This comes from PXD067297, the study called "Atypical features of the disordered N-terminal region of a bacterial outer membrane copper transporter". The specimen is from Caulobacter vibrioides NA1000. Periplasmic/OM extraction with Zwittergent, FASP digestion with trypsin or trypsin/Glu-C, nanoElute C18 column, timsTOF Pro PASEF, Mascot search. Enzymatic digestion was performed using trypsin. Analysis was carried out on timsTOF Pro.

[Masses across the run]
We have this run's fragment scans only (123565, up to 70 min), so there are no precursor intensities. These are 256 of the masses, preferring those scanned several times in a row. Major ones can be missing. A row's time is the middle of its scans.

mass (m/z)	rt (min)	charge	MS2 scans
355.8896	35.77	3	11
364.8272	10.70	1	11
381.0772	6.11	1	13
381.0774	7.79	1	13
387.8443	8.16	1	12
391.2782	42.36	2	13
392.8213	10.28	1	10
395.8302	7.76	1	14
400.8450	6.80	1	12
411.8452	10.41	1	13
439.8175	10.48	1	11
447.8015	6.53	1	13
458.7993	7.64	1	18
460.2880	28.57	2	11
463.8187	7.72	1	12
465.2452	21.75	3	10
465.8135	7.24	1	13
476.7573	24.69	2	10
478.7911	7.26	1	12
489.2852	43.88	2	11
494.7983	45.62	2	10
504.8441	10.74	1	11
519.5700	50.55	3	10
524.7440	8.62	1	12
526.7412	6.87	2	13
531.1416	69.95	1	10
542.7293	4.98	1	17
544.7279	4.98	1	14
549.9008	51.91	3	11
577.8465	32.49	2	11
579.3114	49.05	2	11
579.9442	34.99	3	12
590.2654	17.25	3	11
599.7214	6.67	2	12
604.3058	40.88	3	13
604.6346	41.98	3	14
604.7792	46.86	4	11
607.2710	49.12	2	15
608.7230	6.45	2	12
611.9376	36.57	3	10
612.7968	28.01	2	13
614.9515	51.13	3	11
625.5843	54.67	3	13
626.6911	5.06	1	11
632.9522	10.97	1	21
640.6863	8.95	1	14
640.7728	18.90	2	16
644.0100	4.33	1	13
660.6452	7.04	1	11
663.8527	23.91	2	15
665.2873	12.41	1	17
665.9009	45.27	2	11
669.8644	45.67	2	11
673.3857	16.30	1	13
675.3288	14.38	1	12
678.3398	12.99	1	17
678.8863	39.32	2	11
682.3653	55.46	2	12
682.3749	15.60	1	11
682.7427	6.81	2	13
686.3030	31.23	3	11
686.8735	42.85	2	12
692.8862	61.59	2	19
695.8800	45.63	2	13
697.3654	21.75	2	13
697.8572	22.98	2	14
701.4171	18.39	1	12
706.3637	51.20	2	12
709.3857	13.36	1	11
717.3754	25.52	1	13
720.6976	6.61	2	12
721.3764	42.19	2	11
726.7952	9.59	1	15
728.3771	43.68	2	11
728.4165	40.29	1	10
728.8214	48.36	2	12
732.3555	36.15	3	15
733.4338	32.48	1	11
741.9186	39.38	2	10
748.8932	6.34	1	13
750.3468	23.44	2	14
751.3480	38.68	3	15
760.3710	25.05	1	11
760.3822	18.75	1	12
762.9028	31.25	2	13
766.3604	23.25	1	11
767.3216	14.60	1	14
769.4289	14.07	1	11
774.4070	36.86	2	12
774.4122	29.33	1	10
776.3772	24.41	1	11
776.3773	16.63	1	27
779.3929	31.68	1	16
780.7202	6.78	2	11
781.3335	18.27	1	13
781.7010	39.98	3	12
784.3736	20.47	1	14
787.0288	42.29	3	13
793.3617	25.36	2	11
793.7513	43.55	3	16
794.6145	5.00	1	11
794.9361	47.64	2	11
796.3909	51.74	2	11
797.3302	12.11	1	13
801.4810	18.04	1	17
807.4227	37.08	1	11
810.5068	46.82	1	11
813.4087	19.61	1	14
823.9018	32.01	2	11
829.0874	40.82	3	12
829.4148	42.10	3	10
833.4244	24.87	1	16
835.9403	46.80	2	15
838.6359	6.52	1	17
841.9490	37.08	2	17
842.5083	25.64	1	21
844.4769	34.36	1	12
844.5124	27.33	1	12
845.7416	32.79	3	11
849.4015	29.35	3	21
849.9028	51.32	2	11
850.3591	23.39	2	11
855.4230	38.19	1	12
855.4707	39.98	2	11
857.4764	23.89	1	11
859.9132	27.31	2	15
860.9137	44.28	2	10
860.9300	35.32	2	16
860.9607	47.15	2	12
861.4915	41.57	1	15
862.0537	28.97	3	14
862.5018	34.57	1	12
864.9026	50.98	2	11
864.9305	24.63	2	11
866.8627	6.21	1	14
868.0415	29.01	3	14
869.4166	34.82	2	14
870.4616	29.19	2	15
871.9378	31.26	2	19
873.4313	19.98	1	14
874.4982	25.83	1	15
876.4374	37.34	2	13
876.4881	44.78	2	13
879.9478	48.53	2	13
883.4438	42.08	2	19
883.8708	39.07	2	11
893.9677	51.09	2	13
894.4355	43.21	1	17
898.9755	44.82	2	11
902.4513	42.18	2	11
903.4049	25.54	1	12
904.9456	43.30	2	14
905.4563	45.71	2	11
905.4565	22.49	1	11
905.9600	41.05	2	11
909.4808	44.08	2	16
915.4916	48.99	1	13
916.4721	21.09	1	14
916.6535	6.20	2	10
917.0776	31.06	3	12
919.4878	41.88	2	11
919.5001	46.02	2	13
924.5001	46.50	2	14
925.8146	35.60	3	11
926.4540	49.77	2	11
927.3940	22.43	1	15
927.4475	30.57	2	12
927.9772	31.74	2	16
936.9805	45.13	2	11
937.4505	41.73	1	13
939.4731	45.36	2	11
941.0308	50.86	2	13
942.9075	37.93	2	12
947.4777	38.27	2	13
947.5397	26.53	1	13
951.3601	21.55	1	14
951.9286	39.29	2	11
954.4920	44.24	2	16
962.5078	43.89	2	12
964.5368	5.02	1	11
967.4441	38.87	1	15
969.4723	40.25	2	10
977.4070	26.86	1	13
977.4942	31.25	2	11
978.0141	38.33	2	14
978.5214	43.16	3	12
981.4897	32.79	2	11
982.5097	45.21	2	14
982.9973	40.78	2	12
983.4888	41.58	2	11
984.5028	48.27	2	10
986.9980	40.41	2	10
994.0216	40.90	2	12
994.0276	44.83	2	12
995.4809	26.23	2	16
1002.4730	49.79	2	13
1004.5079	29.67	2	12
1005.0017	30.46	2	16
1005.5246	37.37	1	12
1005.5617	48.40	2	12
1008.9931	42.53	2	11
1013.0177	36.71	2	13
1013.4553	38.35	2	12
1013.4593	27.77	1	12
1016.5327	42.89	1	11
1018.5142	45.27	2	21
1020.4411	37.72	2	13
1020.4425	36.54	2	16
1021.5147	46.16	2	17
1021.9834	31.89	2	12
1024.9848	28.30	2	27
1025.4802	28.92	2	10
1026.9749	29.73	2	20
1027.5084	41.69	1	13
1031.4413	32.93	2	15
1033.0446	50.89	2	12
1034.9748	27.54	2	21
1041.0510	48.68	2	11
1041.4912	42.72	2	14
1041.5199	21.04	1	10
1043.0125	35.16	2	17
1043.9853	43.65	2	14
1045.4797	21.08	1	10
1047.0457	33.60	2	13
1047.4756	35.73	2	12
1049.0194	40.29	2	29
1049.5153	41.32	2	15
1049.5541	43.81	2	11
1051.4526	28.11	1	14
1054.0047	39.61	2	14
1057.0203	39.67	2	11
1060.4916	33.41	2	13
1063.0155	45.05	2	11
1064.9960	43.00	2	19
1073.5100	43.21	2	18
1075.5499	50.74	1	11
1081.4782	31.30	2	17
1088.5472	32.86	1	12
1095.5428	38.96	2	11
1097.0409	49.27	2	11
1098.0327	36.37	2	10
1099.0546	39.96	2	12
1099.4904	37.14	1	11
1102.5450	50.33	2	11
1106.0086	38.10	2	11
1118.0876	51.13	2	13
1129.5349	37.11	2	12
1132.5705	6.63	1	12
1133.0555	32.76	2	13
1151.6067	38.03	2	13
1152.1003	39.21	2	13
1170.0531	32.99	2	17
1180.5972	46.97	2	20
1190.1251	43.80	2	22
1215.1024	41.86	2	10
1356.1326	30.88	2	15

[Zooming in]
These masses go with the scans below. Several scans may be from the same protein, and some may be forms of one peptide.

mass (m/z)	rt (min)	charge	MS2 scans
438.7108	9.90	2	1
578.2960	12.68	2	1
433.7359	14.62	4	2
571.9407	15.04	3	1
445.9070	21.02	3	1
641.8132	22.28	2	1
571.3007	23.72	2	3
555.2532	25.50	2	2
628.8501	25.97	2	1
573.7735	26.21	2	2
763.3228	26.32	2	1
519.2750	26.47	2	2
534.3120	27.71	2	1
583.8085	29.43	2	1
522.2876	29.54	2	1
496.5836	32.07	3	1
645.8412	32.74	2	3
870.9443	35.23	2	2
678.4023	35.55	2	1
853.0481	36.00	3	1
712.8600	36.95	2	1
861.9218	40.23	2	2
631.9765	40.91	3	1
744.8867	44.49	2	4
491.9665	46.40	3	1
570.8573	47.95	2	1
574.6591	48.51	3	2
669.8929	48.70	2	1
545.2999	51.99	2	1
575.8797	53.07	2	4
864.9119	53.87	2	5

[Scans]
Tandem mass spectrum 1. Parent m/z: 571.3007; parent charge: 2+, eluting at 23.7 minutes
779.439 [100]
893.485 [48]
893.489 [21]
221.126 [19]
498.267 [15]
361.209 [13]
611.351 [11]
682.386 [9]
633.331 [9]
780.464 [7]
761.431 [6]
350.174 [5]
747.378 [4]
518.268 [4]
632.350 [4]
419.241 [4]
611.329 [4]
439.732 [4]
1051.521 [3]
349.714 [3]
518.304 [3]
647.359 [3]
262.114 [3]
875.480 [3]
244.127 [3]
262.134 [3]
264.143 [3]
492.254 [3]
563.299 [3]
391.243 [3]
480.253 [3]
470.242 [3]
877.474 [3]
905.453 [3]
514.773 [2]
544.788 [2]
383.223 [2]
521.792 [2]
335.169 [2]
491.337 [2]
Fragment assignments: y(3) at 361.209, y(4) at 498.267, y(5) at 611.351, y(6) at 682.386, y(7) at 779.439, y(8) at 893.485, y(2)-18 at 244.127, y(4)-18 at 480.253, y(7)-18 at 761.431, y(8)-18 at 875.480, a(2) at 221.126, a(3) at 335.169, internal PALH at 419.241, internal PALHVD at 633.331
Best candidate: TFNPALHVDK
Probability: 99%
Source protein: Acylamino-acid-releasing enzyme (CCNA_02065, A0A0H3C9P9)

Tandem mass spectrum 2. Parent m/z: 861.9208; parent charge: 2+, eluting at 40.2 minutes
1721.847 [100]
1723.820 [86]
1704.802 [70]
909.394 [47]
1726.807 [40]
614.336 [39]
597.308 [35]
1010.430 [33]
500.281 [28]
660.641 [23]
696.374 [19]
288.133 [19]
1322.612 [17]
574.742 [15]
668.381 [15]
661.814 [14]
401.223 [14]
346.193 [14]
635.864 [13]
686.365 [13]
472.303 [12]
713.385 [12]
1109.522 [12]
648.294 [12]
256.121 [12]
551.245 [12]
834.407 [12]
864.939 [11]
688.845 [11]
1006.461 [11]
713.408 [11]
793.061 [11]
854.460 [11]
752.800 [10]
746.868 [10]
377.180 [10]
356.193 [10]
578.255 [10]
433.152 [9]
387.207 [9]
Fragment assignments: y(9) at 909.394, y(10) at 1010.430, y(11) at 1109.522, y(13) at 1322.612, y(13)^2+ at 661.814, y(15)^2+ at 746.868, b(3) at 288.133, b(4) at 401.223, b(5) at 500.281, b(6) at 614.336, b(7) at 713.408, b(6)-17 at 597.308, b(7)-17 at 696.374
Best candidate: VMGIVNVTPDSFSDGGK
Probability: 90%
Source protein: Dihydropteroate synthase (CCNA_03332, A0A0H3CCU6)

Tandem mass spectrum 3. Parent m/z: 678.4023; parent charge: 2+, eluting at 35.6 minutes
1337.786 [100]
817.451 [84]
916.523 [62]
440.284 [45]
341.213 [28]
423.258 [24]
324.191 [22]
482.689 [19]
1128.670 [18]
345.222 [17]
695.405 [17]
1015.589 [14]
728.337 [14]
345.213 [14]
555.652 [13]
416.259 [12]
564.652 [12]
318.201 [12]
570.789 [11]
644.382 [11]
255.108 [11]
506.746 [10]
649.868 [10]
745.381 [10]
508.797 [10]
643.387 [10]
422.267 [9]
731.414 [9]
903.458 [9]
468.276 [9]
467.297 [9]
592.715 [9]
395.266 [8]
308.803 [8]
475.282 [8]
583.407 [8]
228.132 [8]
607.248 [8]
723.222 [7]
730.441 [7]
Fragment assignments: y(3) at 345.222, y(4) at 416.259, y(7) at 643.387, y(9) at 817.451, y(10) at 916.523, y(11) at 1015.589, y(12) at 1128.670, b(2) at 228.132, b(3) at 341.213, b(4) at 440.284, b(3)-17 at 324.191, b(4)-17 at 423.258, b(7)-18 at 695.405
Best candidate: QVLVVSSGAVALGR
Probability: 99%
Source protein: Glutamate 5-kinase (proB, B8GYI6)

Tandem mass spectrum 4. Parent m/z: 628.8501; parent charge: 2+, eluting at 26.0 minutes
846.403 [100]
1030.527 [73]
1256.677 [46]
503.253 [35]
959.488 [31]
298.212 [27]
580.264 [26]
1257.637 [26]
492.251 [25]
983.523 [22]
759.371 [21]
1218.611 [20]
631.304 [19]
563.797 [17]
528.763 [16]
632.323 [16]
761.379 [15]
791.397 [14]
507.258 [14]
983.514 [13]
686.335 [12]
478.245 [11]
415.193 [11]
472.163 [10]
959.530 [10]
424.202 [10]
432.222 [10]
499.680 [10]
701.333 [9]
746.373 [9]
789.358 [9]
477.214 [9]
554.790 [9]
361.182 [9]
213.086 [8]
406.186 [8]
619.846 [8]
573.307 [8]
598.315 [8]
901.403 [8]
Fragment assignments: y(3) at 361.182, y(4) at 432.222, y(5) at 503.253, y(7) at 759.371, y(8) at 846.403, y(9) at 959.488, y(10) at 1030.527, b(3) at 298.212, y(4)-17 at 415.193, y(10)-17^2+ at 507.258, y(11)-17^2+ at 563.797, precursor-18^2+ at 619.846
Best candidate: LIALSQQAAEGR
Probability: 99%
Source protein: Metallophosphatase family protein (CCNA_00167, A0A0H3C3X6)

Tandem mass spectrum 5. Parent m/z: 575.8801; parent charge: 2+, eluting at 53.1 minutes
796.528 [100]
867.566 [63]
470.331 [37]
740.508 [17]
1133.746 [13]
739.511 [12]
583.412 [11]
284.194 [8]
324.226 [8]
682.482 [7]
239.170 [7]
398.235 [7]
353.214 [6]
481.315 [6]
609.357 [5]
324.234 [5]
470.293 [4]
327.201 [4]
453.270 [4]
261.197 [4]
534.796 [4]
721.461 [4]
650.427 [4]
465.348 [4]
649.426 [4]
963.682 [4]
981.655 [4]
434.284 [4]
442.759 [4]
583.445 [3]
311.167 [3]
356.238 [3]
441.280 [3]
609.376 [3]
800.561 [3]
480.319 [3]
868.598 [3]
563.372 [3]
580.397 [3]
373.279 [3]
Fragment assignments: y(3) at 373.279, y(4) at 470.331, y(5) at 583.412, y(6) at 682.482, y(7) at 739.511, y(8) at 796.528, y(9) at 867.566, y(9)^2+ at 434.284, b(3) at 284.194, internal LPI at 324.226, internal GGVL at 327.201
Best candidate: GLLAGGVLPIIK
Probability: 99%
Source protein: beta-N-acetylhexosaminidase (CCNA_02085, A0A0H3C9G9)

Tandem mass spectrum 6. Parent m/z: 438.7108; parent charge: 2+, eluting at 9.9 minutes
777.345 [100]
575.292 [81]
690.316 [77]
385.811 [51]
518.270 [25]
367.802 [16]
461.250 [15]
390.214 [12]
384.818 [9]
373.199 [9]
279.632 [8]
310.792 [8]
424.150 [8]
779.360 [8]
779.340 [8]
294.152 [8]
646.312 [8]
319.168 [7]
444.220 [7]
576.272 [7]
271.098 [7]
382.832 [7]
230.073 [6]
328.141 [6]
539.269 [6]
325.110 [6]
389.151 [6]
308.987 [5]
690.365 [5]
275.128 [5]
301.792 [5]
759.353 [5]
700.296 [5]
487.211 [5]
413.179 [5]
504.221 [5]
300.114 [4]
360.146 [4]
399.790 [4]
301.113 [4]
Fragment assignments: y(3) at 319.168, y(4) at 390.214, y(5) at 461.250, y(6) at 518.270, y(7) at 575.292, y(8) at 690.316, y(9) at 777.345, b(6) at 487.211, y(5)-17 at 444.220, y(7)-17^2+ at 279.632, y(9)-18 at 759.353, internal DGGA at 301.113
Best candidate: VSDGGAASGR
Probability: 99%
Source protein: Acylamino-acid-releasing enzyme (CCNA_02065, A0A0H3C9P9)

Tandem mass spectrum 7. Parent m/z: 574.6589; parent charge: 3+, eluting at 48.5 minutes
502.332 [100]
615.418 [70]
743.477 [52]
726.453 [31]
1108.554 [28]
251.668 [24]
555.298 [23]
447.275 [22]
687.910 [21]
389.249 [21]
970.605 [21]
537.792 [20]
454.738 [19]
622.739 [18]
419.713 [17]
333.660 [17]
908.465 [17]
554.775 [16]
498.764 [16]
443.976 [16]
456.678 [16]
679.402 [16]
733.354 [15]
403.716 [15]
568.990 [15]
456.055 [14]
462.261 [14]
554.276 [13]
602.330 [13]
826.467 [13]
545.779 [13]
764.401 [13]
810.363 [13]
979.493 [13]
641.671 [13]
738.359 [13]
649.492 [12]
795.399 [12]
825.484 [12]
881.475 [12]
Fragment assignments: y(3) at 389.249, y(4) at 502.332, y(4)^2+ at 251.668, y(5) at 615.418, y(6) at 743.477, y(9) at 970.605, y(13)^2+ at 687.910, b(9) at 908.465, b(9)^2+ at 454.738, b(10) at 979.493, b(11)^2+ at 554.276, y(6)-17 at 726.453, y(13)-17^2+ at 679.402, b(11)-17^2+ at 545.779, precursor-17^3+ at 568.990, b(11)^2+ 13C at 554.775
Best candidate: AFEPHGIGVAQILLTR
Probability: 90%
Source protein: Glutamate 5-kinase (proB, B8GYI6)

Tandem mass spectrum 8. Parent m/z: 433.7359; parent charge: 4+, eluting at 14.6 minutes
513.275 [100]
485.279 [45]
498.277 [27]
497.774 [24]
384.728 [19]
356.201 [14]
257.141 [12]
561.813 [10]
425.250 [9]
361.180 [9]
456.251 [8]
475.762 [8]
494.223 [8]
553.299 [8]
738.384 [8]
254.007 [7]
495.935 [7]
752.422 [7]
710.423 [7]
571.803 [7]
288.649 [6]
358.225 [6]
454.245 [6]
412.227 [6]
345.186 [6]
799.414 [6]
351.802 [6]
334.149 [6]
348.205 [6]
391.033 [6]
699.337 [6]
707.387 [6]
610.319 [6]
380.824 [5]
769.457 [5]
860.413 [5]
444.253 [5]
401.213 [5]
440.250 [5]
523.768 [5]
Fragment assignments: y(4) at 444.253, y(7)^2+ at 384.728, y(9)^2+ at 497.774, b(3) at 345.186, b(5) at 513.275, b(5)^2+ at 257.141, b(6) at 610.319, b(7) at 738.384, b(7)-17^2+ at 361.180, a(5) at 485.279, internal SRPA at 412.227, y(9)^2+ 13C at 498.277
Best candidate: TSRPAPQPEPARPTAR
Probability: 90%
Source protein: Cell division protein FtsZ (ftsZ, B8H080)

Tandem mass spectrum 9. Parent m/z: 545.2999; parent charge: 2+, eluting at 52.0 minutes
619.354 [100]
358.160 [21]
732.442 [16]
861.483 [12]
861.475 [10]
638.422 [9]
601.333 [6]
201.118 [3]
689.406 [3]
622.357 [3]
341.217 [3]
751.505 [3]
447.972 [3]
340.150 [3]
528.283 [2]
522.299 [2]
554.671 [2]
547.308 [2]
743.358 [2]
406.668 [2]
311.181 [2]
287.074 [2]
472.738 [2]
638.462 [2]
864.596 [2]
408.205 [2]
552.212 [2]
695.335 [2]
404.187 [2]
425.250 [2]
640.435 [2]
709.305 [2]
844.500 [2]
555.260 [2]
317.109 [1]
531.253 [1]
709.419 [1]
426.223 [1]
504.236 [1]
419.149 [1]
Fragment assignments: y(4) at 522.299, y(5) at 619.354, y(6) at 732.442, y(7) at 861.483, b(3) at 358.160, b(3)-18 at 340.150
Best candidate: DLEIPSFLR
Probability: 99%
Source protein: Cell division protein FtsZ (ftsZ, B8H080)

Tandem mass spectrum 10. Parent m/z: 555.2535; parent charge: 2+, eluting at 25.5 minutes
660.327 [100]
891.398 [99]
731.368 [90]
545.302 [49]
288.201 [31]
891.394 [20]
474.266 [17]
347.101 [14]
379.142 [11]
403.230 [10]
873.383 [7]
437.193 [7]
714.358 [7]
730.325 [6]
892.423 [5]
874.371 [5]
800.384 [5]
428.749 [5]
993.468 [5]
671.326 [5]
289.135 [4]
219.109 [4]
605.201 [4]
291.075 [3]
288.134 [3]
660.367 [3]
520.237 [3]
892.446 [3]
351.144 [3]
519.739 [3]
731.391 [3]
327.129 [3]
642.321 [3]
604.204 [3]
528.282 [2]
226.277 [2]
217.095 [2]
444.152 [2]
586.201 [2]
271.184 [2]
Fragment assignments: y(2) at 288.201, y(3) at 403.230, y(4) at 474.266, y(5) at 545.302, y(6) at 660.327, y(7) at 731.368, y(8) at 891.398, y(9)^2+ at 519.739, b(2) at 219.109, b(3) at 379.142, y(5)-17 at 528.282, y(6)-18 at 642.321, y(8)-18 at 873.383, y(8)-17 at 874.371, y(8)-18^2+ at 437.193, a(3) at 351.144, internal C[+57.0215]AD at 347.101, y(9)^2+ 13C at 520.237
Best candidate: AFC[+57.0215]ADAADLR
Probability: 99%
Source protein: Glutamate 5-kinase (proB, B8GYI6)

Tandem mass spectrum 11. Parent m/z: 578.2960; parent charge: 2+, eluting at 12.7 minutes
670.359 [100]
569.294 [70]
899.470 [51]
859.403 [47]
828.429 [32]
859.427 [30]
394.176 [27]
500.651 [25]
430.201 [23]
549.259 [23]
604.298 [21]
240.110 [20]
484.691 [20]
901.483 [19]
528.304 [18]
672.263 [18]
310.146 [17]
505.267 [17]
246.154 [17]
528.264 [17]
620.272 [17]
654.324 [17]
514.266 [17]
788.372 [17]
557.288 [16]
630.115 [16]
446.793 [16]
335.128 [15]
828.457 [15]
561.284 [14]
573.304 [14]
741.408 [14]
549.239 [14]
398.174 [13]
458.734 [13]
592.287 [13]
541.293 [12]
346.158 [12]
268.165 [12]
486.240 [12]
Fragment assignments: y(2) at 246.154, y(5) at 573.304, y(6) at 670.359, y(7) at 741.408, y(8) at 828.429, y(9) at 899.470, y(10)^2+ at 514.266, b(5) at 486.240, y(10)-18^2+ at 505.267, b(3)-18 at 310.146, b(4)-17 at 398.174, precursor-18^2+ at 569.294
Best candidate: QQASAPQAQAR
Probability: 99%
Source protein: Cell division protein FtsZ (ftsZ, B8H080)

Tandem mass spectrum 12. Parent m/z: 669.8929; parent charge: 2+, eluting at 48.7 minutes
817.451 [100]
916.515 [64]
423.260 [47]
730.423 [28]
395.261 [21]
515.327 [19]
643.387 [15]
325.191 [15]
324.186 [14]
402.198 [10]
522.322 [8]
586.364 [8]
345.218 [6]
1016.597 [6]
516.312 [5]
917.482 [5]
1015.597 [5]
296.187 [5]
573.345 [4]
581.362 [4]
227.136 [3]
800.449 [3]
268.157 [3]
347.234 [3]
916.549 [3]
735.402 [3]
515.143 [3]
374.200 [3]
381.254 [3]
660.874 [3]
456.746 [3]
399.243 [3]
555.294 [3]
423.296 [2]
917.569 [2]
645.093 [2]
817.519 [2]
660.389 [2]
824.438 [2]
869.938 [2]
Against scan 3, this peptide measures about 17.02 Da lighter. Shared peaks include scan 3's y(3), y(7), y(9), y(10) and y(11). Shifted by that mass: scan 3's b(3) to 324.186, b(4) to 423.260.
Fragment assignments: y(3) at 345.218, y(5) at 515.327, y(6) at 586.364, y(7) at 643.387, y(8) at 730.423, y(9) at 817.451, y(10) at 916.515, y(11) at 1015.597, b(3) at 324.186, b(4) at 423.260, b(5) at 522.322, b(9) at 824.438, y(4)-17 at 399.243, b(8)-18 at 735.402, a(4) at 395.261, precursor-18^2+ at 660.874, y(11) 13C at 1016.597
Best candidate: [-17.0265]-QVLVVSSGAVALGR
Probability: 99%
Source protein: Glutamate 5-kinase (proB, B8GYI6)

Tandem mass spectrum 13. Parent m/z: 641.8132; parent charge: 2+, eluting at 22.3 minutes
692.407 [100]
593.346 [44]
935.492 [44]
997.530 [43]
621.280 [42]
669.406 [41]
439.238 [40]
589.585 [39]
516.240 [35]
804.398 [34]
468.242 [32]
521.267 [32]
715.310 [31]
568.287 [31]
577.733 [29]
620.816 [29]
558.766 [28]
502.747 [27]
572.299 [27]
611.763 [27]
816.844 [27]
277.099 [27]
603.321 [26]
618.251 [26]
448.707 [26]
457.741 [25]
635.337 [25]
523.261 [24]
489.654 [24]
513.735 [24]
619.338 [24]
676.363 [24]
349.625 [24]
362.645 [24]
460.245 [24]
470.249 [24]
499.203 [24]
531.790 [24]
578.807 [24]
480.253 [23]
Fragment assignments: y(2) at 277.099, b(5) at 480.253, b(6) at 593.346, b(7) at 692.407, b(10) at 935.492, b(10)^2+ at 468.242, b(12)^2+ at 568.287
Best candidate: AVHTALVEGGAEE
Probability: 99%
Source protein: FrnE protein (CCNA_01919, A0A0H3C932)

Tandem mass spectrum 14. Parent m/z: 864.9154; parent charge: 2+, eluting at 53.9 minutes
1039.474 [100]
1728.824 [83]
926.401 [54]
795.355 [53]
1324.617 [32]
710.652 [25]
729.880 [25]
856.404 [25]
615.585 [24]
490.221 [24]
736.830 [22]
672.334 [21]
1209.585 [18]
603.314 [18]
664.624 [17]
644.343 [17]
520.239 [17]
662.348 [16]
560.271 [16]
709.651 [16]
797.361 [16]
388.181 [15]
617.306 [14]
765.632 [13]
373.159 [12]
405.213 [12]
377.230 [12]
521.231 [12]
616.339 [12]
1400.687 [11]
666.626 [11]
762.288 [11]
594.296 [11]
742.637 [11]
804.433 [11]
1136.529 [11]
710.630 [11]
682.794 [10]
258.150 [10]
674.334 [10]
Fragment assignments: y(7) at 795.355, y(8) at 926.401, y(9) at 1039.474, y(11) at 1209.585, y(12) at 1324.617, b(4) at 405.213, b(5) at 520.239, b(11) at 1136.529, b(7)-18 at 672.334, precursor-17^2+ at 856.404, precursor at 1728.824
Best candidate: SIGFDGLLMSDDLSMK
Probability: 90%
Source protein: beta-N-acetylhexosaminidase (CCNA_02085, A0A0H3C9G9)

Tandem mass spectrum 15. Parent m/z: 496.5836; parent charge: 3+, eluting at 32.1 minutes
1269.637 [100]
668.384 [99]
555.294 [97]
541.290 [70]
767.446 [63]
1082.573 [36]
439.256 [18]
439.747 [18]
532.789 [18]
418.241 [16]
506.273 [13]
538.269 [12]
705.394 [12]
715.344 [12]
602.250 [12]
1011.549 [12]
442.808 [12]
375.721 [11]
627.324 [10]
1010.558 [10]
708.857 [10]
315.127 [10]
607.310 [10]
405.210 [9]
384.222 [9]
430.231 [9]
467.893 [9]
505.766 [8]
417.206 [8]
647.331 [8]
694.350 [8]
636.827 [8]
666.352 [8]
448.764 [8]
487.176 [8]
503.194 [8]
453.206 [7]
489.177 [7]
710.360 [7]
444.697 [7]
Fragment assignments: y(4) at 418.241, y(5) at 555.294, y(6) at 668.384, y(7) at 767.446, y(9)^2+ at 505.766, y(10)^2+ at 541.290, y(12) at 1269.637, y(13)^2+ at 708.857, y(5)-17 at 538.269, y(7)-17^2+ at 375.721, y(8)-18^2+ at 439.256, y(8)-17^2+ at 439.747
Best candidate: AFGMADQVLHSGVR
Probability: 99%
Source protein: Cell division protein FtsZ (ftsZ, B8H080)

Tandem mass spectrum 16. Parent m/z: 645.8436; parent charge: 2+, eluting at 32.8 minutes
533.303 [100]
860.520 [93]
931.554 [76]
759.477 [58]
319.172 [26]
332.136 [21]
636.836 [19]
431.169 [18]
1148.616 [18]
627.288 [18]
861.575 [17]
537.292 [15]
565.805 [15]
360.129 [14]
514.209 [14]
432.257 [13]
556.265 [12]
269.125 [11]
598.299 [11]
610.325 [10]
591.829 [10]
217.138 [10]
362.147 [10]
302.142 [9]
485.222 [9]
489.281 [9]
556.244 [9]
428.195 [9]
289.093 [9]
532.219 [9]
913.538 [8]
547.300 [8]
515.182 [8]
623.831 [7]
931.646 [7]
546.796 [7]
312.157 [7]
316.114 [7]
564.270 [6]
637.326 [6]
Fragment assignments: y(3) at 319.172, y(4) at 432.257, y(5) at 533.303, y(7) at 759.477, y(8) at 860.520, y(9) at 931.554, y(11) at 1148.616, y(12)^2+ at 610.325, b(4) at 360.129, b(5) at 431.169, b(6) at 532.219, y(3)-17 at 302.142, y(9)-18 at 913.538, y(10)-18^2+ at 537.292, y(11)-18^2+ at 565.805, b(6)-18 at 514.209, b(7)-18 at 627.288, a(4) at 332.136, precursor-18^2+ at 636.836, precursor-17^2+ at 637.326
Best candidate: AAGC[+57.0215]ATLITLGSR
Probability: 99%
Source protein: Glutamate 5-kinase (proB, B8GYI6)

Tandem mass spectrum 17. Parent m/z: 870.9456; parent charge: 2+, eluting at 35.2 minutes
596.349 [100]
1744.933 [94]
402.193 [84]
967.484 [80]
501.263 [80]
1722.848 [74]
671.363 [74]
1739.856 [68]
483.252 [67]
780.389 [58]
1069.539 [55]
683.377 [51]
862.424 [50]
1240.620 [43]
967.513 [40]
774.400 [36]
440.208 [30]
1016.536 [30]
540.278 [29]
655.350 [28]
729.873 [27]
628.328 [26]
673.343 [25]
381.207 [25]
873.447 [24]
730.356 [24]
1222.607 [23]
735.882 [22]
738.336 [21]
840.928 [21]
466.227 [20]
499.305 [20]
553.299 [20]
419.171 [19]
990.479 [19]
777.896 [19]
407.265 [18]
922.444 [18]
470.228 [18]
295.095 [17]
Fragment assignments: y(3) at 381.207, y(8) at 967.484, y(11) at 1240.620, b(4) at 402.193, b(5) at 501.263, b(7) at 673.343, b(8) at 774.400, y(11)-18 at 1222.607, b(5)-18 at 483.252, b(7)-18 at 655.350, precursor-17^2+ at 862.424
Best candidate: TATQVTATPFDVQAYK
Probability: 80%
Source protein: Acylamino-acid-releasing enzyme (CCNA_02065, A0A0H3C9P9), if the peptide is right

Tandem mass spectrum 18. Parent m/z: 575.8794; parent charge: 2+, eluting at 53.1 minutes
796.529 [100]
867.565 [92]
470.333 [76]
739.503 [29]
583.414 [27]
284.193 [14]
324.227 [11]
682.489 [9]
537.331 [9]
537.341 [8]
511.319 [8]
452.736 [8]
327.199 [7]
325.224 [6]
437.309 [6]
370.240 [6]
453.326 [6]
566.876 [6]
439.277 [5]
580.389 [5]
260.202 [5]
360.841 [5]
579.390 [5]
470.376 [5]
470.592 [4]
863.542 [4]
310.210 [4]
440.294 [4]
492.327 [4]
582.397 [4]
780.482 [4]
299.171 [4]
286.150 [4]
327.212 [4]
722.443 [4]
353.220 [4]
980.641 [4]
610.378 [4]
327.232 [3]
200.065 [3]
Same precursor as scan 5 and at about the same time. The peaks in common include scan 5's b(3), y(4), y(5), y(6), y(7), y(8) and y(9).
Fragment assignments: y(2) at 260.202, y(4) at 470.333, y(5) at 583.414, y(6) at 682.489, y(7) at 739.503, y(8) at 796.529, y(9) at 867.565, y(10) at 980.641, b(3) at 284.193, precursor-18^2+ at 566.876, internal LAGG at 299.171, internal VLP at 310.210, internal LPI at 324.227, internal LPII at 437.309
Best candidate: GLLAGGVLPIIK
Probability: 99%
Source protein: beta-N-acetylhexosaminidase (CCNA_02085, A0A0H3C9G9)

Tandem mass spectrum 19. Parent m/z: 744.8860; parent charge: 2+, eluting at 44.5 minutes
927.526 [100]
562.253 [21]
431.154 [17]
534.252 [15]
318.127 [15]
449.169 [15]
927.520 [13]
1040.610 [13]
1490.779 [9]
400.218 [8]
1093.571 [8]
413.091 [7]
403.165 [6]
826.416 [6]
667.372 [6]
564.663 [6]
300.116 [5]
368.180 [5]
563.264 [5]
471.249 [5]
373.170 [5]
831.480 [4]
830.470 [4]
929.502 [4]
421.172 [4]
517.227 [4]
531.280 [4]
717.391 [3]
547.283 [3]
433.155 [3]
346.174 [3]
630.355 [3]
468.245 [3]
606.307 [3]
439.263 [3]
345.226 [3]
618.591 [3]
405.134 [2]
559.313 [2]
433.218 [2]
Fragment assignments: y(3) at 345.226, y(5) at 559.313, y(6) at 630.355, y(7) at 717.391, y(8) at 830.470, y(9) at 927.526, y(10) at 1040.610, b(3) at 318.127, b(4) at 449.169, b(5) at 562.253, b(3)-18 at 300.116, b(4)-18 at 431.154, a(4) at 421.172, internal SAVD at 373.170, y(8) 13C at 831.480
Best candidate: TDTMIPLSAVDAVR
Probability: 99%
Source protein: Carboxymethylenebutenolidase (CCNA_00510, A0A0H3C5K6)

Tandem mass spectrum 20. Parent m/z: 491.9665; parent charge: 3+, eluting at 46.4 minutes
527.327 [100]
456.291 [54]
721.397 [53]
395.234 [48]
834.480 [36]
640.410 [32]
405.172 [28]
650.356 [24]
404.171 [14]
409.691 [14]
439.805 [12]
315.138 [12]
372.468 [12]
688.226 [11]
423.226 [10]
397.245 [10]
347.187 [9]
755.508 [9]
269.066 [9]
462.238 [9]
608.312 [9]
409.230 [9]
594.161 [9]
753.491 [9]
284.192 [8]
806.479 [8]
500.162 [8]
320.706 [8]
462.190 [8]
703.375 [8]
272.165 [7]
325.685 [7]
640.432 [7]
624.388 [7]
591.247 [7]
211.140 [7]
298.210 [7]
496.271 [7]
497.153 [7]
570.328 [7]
Fragment assignments: y(2) at 272.165, y(4) at 456.291, y(5) at 527.327, y(6) at 640.410, y(6)^2+ at 320.706, y(7) at 753.491, b(4) at 423.226, b(6) at 650.356, b(6)^2+ at 325.685, b(7) at 721.397, b(8) at 834.480, b(7)-18 at 703.375, b(8)-17^2+ at 409.230, a(8) at 806.479, internal LAL at 298.210
Best candidate: TLAHNLALIAALPR
Probability: 90%
Source protein: Dihydropteroate synthase (CCNA_03332, A0A0H3CCU6)

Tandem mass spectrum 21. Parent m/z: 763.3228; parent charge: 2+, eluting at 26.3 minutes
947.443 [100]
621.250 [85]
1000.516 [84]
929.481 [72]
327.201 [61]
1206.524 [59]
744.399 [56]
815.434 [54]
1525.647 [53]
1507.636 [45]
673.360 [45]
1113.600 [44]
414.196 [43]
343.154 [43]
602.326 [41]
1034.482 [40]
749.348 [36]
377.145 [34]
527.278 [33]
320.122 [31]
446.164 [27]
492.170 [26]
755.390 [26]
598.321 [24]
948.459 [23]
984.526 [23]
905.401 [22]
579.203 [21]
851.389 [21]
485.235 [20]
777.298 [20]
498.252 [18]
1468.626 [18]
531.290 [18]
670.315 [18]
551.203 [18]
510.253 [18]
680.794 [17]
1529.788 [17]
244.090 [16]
Fragment assignments: y(6) at 621.250, y(7) at 749.348, y(9) at 947.443, y(10) at 1034.482, y(14) at 1468.626, b(3) at 320.122, b(4) at 377.145, b(5) at 492.170, b(6) at 579.203, b(8) at 777.298, b(9) at 905.401, b(12) at 1206.524, b(14)-18^2+ at 680.794, precursor at 1525.647, internal PTK at 327.201
Best candidate: GFDGDSPTKPFGGDE
Probability: 99%
Source protein: Acylamino-acid-releasing enzyme (CCNA_02065, A0A0H3C9P9)

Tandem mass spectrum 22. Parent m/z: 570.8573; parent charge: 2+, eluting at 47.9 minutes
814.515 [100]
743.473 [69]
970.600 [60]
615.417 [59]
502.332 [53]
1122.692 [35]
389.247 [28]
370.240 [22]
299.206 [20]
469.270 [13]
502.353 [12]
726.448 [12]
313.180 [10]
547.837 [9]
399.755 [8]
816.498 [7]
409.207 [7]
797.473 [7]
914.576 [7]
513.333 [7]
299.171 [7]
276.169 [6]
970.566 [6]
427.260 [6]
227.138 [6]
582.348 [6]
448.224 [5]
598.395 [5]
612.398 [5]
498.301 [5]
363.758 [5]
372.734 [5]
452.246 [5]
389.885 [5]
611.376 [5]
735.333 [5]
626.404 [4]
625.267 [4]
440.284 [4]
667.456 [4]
Compared with scan 7, this peptide measures about 581.25 Da lighter. The peaks in common include scan 7's y(3), y(4), y(5), y(6) and y(9).
Fragment assignments: y(2) at 276.169, y(3) at 389.247, y(4) at 502.332, y(5) at 615.417, y(6) at 743.473, y(7) at 814.515, y(9) at 970.600, y(5)-17 at 598.395, y(5)-18^2+ at 299.206, y(6)-17 at 726.448, internal VAQ at 299.171
Best candidate: GIGVAQILLTR
Probability: 99%
Source protein: Glutamate 5-kinase (proB, B8GYI6)

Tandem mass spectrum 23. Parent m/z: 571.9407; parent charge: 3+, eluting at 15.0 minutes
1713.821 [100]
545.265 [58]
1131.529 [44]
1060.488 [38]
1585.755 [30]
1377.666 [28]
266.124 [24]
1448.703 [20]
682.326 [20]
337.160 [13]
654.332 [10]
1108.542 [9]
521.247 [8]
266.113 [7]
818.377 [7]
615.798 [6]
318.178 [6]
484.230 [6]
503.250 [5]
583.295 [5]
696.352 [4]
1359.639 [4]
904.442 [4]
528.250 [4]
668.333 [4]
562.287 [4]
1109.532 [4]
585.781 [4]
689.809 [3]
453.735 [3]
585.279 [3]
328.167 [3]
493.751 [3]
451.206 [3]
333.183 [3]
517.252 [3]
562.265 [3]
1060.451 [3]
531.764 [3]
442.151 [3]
Fragment assignments: y(3) at 333.183, y(5) at 545.265, y(6) at 682.326, y(10) at 1060.488, y(11) at 1131.529, y(12)^2+ at 615.798, y(13) at 1377.666, y(14) at 1448.703, y(15) at 1585.755, b(3) at 266.124, b(4) at 337.160, b(5) at 484.230, b(6) at 583.295, b(7) at 654.332, b(12)^2+ at 585.279, y(13)-18 at 1359.639, precursor at 1713.821, internal AFV at 318.178, b(12)^2+ 13C at 585.781
Best candidate: AGHAFVAPSGHHPDSAR
Probability: 99%
Source protein: Carboxymethylenebutenolidase (CCNA_00510, A0A0H3C5K6)

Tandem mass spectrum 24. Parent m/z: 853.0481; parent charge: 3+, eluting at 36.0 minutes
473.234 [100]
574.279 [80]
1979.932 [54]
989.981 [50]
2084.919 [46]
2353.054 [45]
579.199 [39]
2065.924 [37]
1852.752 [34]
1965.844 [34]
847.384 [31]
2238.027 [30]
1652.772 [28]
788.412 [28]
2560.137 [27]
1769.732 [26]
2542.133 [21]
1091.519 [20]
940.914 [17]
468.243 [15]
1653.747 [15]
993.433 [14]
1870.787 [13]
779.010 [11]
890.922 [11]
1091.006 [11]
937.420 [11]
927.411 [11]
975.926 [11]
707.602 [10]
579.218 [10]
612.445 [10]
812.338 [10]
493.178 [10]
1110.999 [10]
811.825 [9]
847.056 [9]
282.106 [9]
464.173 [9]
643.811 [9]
Fragment assignments: y(4) at 473.234, y(5) at 574.279, y(7) at 788.412, y(8)^2+ at 468.243, y(15) at 1652.772, y(16)^2+ at 890.922, y(18)^2+ at 989.981, y(20)^2+ at 1091.006, y(21) at 2238.027, y(22) at 2353.054, b(6) at 579.199, b(16)^2+ at 811.825, b(17) at 1769.732, b(18) at 1870.787, b(20) at 2084.919, y(21)-17^2+ at 1110.999, b(18)-18 at 1852.752, b(19)-18 at 1965.844, precursor-18^3+ at 847.056, precursor-17^3+ at 847.384
Best candidate: GFDGDSPTKPFGGDEDFTITPDNK
Probability: 90%
Source protein: Acylamino-acid-releasing enzyme (CCNA_02065, A0A0H3C9P9)

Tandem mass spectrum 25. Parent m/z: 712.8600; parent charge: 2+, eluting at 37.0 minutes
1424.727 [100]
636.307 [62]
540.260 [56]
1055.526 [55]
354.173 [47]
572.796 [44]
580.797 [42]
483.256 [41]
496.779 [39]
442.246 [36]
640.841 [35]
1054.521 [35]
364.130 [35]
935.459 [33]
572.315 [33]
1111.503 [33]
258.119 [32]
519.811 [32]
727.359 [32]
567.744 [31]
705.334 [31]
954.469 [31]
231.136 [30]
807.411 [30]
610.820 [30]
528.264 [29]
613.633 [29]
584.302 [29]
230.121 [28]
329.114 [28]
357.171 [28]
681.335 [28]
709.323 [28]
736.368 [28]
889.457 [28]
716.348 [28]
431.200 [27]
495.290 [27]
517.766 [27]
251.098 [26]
Fragment assignments: y(4) at 483.256, y(10) at 1054.521, y(11)^2+ at 584.302, b(2) at 258.119, b(10)^2+ at 540.260, y(6)-17 at 709.323, y(7)-18 at 807.411, y(9)-18 at 935.459, y(12)-18^2+ at 610.820, b(11)-18^2+ at 580.797
Best candidate: WALTAGVQDHVVE
Probability: 55%
Source protein: FrnE protein (CCNA_01919, A0A0H3C932), if the peptide is right

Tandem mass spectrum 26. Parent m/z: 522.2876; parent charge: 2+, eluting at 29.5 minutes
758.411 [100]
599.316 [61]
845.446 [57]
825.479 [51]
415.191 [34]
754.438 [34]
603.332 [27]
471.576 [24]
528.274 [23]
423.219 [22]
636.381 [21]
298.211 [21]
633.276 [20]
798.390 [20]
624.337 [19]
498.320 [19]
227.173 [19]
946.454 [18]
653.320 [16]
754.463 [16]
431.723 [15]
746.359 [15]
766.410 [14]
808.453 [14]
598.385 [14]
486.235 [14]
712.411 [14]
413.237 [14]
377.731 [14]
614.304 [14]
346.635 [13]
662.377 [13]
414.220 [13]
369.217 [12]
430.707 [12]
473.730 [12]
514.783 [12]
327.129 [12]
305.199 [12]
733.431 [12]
Compared with scan 4, the neutral mass is about 213.12 Da lighter. Shared peaks include scan 4's b(3). Moved by the same mass: scan 4's y(8) to 633.276 (y(6) here), y(9) to 746.359 (y(7) here).
Fragment assignments: y(6) at 633.276, y(7) at 746.359, b(2) at 227.173, b(3) at 298.211, b(5) at 498.320, b(7) at 754.438, b(8) at 825.479, b(8)-17 at 808.453, internal SQQA at 415.191
Best candidate: LIALSQQAAE
Probability: 99%
Source protein: Metallophosphatase family protein (CCNA_00167, A0A0H3C3X6)

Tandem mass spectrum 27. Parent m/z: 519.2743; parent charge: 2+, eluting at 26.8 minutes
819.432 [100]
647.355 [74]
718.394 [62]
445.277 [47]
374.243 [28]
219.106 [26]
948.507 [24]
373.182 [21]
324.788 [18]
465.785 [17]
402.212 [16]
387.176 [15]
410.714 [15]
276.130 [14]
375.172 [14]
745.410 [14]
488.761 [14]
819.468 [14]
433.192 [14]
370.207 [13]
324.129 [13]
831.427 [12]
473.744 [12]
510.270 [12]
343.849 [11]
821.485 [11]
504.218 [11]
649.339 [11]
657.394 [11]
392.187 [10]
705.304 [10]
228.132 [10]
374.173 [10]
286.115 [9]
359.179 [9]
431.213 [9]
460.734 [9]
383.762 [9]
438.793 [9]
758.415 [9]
Fragment assignments: y(4) at 374.243, y(5) at 445.277, y(7) at 647.355, y(8) at 718.394, y(9) at 819.432, y(10)-18 at 948.507, b(4)-18 at 373.182, precursor-18^2+ at 510.270, internal TAMA at 375.172
Best candidate: AFTAMAAGVAK
Probability: 99%
Source protein: Dihydropteroate synthase (CCNA_03332, A0A0H3CCU6)

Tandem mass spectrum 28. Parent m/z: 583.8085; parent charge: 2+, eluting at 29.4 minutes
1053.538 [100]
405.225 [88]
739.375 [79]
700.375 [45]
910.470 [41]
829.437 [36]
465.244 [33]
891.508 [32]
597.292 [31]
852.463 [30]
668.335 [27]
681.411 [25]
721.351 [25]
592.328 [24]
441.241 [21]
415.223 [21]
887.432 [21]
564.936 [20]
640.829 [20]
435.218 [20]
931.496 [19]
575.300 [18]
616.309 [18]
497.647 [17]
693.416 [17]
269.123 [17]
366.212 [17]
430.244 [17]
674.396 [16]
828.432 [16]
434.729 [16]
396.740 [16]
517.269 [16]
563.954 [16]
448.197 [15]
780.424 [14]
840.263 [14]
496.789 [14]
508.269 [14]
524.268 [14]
Fragment assignments: y(6) at 597.292, y(7) at 668.335, y(8) at 739.375, y(9) at 852.463, y(12) at 1053.538, b(10) at 891.508, y(8)-18 at 721.351, precursor-17^2+ at 575.300
Best candidate: LGGSIAAHLAGAE
Probability: 90%
Alternative assignments: LGGSLAAHLAGAE (10%)
These differ only by I and L, which have the same mass.
Source protein: Dihydropteroate synthase (CCNA_03332, A0A0H3CCU6)

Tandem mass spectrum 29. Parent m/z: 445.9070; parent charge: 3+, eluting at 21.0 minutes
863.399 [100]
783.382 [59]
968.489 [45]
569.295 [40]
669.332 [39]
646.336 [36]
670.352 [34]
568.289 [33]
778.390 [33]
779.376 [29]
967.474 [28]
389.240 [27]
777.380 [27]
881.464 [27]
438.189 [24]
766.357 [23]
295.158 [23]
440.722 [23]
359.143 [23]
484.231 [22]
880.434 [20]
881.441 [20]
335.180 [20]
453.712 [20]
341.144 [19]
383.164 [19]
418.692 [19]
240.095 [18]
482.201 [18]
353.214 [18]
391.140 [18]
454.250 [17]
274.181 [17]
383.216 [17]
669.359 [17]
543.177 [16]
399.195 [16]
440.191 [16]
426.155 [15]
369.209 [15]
Fragment assignments: y(3) at 383.216, y(4) at 454.250, y(5) at 568.289, y(6) at 669.332, y(6)^2+ at 335.180, y(7) at 783.382, y(8) at 880.434, y(8)^2+ at 440.722, y(9) at 967.474, y(9)^2+ at 484.231, y(7)-17 at 766.357, y(8)-17 at 863.399, internal ALSP at 369.209, y(8) 13C at 881.441
Best candidate: AIALSPNTNAAHR
Probability: 99%
Source protein: FrnE protein (CCNA_01919, A0A0H3C932)

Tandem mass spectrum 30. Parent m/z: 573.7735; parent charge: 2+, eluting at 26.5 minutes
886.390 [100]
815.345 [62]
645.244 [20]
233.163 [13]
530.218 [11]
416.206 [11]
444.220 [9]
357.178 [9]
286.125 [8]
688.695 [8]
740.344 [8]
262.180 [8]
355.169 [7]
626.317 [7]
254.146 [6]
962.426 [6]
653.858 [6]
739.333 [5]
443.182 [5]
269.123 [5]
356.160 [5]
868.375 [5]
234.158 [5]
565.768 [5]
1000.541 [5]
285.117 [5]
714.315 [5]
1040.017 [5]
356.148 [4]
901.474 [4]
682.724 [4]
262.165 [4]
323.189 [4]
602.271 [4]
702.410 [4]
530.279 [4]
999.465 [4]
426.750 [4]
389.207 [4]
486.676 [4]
Fragment assignments: y(2) at 285.117, y(3) at 356.160, y(4) at 443.182, y(5) at 530.218, y(6) at 645.244, y(8) at 815.345, y(9) at 886.390, y(10) at 999.465, y(9)-18 at 868.375, a(2) at 233.163
Best candidate: FIAGIDSSAHE
Probability: 99%
Source protein: Dihydropteroate synthase (CCNA_03332, A0A0H3CCU6)

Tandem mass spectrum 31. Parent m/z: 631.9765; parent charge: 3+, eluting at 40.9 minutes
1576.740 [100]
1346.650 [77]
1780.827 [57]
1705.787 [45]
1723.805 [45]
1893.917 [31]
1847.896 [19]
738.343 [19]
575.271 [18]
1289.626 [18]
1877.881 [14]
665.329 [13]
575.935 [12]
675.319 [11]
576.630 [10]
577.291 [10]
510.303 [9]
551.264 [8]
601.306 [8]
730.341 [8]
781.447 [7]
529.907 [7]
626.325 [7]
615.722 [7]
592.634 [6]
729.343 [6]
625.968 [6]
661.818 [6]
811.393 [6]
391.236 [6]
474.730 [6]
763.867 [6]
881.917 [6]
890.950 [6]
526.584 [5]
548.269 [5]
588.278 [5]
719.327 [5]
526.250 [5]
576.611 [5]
Fragment assignments: y(5) at 510.303, y(8) at 811.393, y(9)^2+ at 474.730, y(12) at 1289.626, y(13) at 1346.650, y(14)^2+ at 738.343, y(15) at 1576.740, y(15)^3+ at 526.250, y(16) at 1723.805, y(16)^3+ at 575.271, y(17) at 1780.827, b(5) at 548.269, y(14)-18^2+ at 729.343, y(16)-18 at 1705.787, y(17)-18^2+ at 881.917, precursor-18^3+ at 625.968, precursor at 1893.917, y(15)^3+ 13C at 526.584
Best candidate: LGFTEGPMIHADDLAVAH
Probability: 99%
Source protein: Glutamate 5-kinase (proB, B8GYI6)

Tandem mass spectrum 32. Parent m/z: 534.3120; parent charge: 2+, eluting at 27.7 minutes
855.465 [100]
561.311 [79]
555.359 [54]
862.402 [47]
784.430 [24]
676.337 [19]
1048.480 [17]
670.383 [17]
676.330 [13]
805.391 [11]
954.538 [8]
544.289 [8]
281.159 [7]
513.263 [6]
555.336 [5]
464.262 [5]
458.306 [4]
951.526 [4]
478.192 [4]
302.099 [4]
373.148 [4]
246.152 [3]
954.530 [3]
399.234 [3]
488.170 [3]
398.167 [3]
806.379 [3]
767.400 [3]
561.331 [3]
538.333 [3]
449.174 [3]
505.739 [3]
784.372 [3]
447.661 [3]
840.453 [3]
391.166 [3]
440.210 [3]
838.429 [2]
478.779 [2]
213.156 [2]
Fragment assignments: y(2) at 246.152, y(4) at 458.306, y(5) at 555.359, y(6) at 670.383, y(7) at 784.430, y(8) at 855.465, y(9) at 954.538, b(2) at 213.156, b(5) at 513.263, y(5)-17 at 538.333, y(7)-17 at 767.400, y(8)-17 at 838.429, internal ANDP at 398.167, internal NDPL at 440.210
Best candidate: LVANDPLVAR
Probability: 99%
Source protein: beta-N-acetylhexosaminidase (CCNA_02085, A0A0H3C9G9)

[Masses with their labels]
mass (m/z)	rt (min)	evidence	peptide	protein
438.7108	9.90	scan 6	VSDGGAASGR	Acylamino-acid-releasing enzyme (A0A0H3C9P9)
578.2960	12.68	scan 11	QQASAPQAQAR	ftsZ
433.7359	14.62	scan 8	TSRPAPQPEPARPTAR	ftsZ
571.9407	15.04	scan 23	AGHAFVAPSGHHPDSAR	Carboxymethylenebutenolidase (A0A0H3C5K6)
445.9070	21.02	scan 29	AIALSPNTNAAHR	FrnE protein (A0A0H3C932)
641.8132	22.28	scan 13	AVHTALVEGGAEE	FrnE protein (A0A0H3C932)
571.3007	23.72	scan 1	TFNPALHVDK	Acylamino-acid-releasing enzyme (A0A0H3C9P9)
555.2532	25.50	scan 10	AFC[+57.0215]ADAADLR	proB
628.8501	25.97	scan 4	LIALSQQAAEGR	Metallophosphatase family protein (A0A0H3C3X6)
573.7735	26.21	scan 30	FIAGIDSSAHE	Dihydropteroate synthase (A0A0H3CCU6)
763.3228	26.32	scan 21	GFDGDSPTKPFGGDE	Acylamino-acid-releasing enzyme (A0A0H3C9P9)
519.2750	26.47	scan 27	AFTAMAAGVAK	Dihydropteroate synthase (A0A0H3CCU6)
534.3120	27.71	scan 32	LVANDPLVAR	beta-N-acetylhexosaminidase (A0A0H3C9G9)
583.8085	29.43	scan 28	LGGSIAAHLAGAE	Dihydropteroate synthase (A0A0H3CCU6)
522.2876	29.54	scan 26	LIALSQQAAE	Metallophosphatase family protein (A0A0H3C3X6)
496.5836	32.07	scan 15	AFGMADQVLHSGVR	ftsZ
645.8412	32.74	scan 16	AAGC[+57.0215]ATLITLGSR	proB
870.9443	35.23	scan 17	TATQVTATPFDVQAYK (uncertain)	Acylamino-acid-releasing enzyme (A0A0H3C9P9), if the peptide is right
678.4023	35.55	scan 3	QVLVVSSGAVALGR	proB
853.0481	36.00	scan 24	GFDGDSPTKPFGGDEDFTITPDNK	Acylamino-acid-releasing enzyme (A0A0H3C9P9)
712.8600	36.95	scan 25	WALTAGVQDHVVE (uncertain)	FrnE protein (A0A0H3C932), if the peptide is right
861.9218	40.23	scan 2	VMGIVNVTPDSFSDGGK	Dihydropteroate synthase (A0A0H3CCU6)
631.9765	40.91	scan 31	LGFTEGPMIHADDLAVAH	proB
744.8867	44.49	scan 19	TDTMIPLSAVDAVR	Carboxymethylenebutenolidase (A0A0H3C5K6)
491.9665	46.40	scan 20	TLAHNLALIAALPR	Dihydropteroate synthase (A0A0H3CCU6)
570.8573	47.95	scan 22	GIGVAQILLTR	proB
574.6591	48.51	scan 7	AFEPHGIGVAQILLTR	proB
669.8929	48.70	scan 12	[-17.0265]-QVLVVSSGAVALGR	proB
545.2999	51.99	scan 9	DLEIPSFLR	ftsZ
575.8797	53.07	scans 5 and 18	GLLAGGVLPIIK	beta-N-acetylhexosaminidase (A0A0H3C9G9)
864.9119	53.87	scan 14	SIGFDGLLMSDDLSMK	beta-N-acetylhexosaminidase (A0A0H3C9G9)

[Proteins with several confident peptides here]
- Scans 1, 6, 21 and 24: 4 peptides of Acylamino-acid-releasing enzyme (CCNA_02065, A0A0H3C9P9). These scans cover residues 94-103, 229-252 and 616-625 of its 700 residues. Scan 17 may belong here too.
- Scans 2, 20, 27, 28 and 30: 5 peptides of Dihydropteroate synthase (CCNA_03332, A0A0H3CCU6). These scans cover residues 9-25, 162-172, 186-199, 216-226 and 231-243 of its 274 residues.
- Scans 3, 7, 10, 12, 16, 22 and 31: 6 peptides of Glutamate 5-kinase (proB, B8GYI6). These scans cover residues 39-48, 53-66, 99-114, 237-249 and 360-377 of its 377 residues.
- Scans 4 and 26: 2 peptides of Metallophosphatase family protein (CCNA_00167, A0A0H3C3X6). These scans cover residues 85-96 of its 269 residues.
- Scans 5, 14, 18 and 32: 3 peptides of beta-N-acetylhexosaminidase (CCNA_02085, A0A0H3C9G9). These scans cover residues 96-105, 165-176 and 249-264 of its 345 residues.
- Scans 8, 9, 11 and 15: 4 peptides of Cell division protein FtsZ (ftsZ, B8H080). These scans cover residues 185-198, 345-360, 464-474 and 496-504 of its 508 residues.
- Scans 13 and 29: 2 peptides of FrnE protein (CCNA_01919, A0A0H3C932). These scans cover residues 75-87 and 95-107 of its 214 residues. Scan 25 may belong here too.
- Scans 19 and 23: 2 peptides of Carboxymethylenebutenolidase (CCNA_00510, A0A0H3C5K6). These scans cover residues 163-176 and 189-205 of its 225 residues.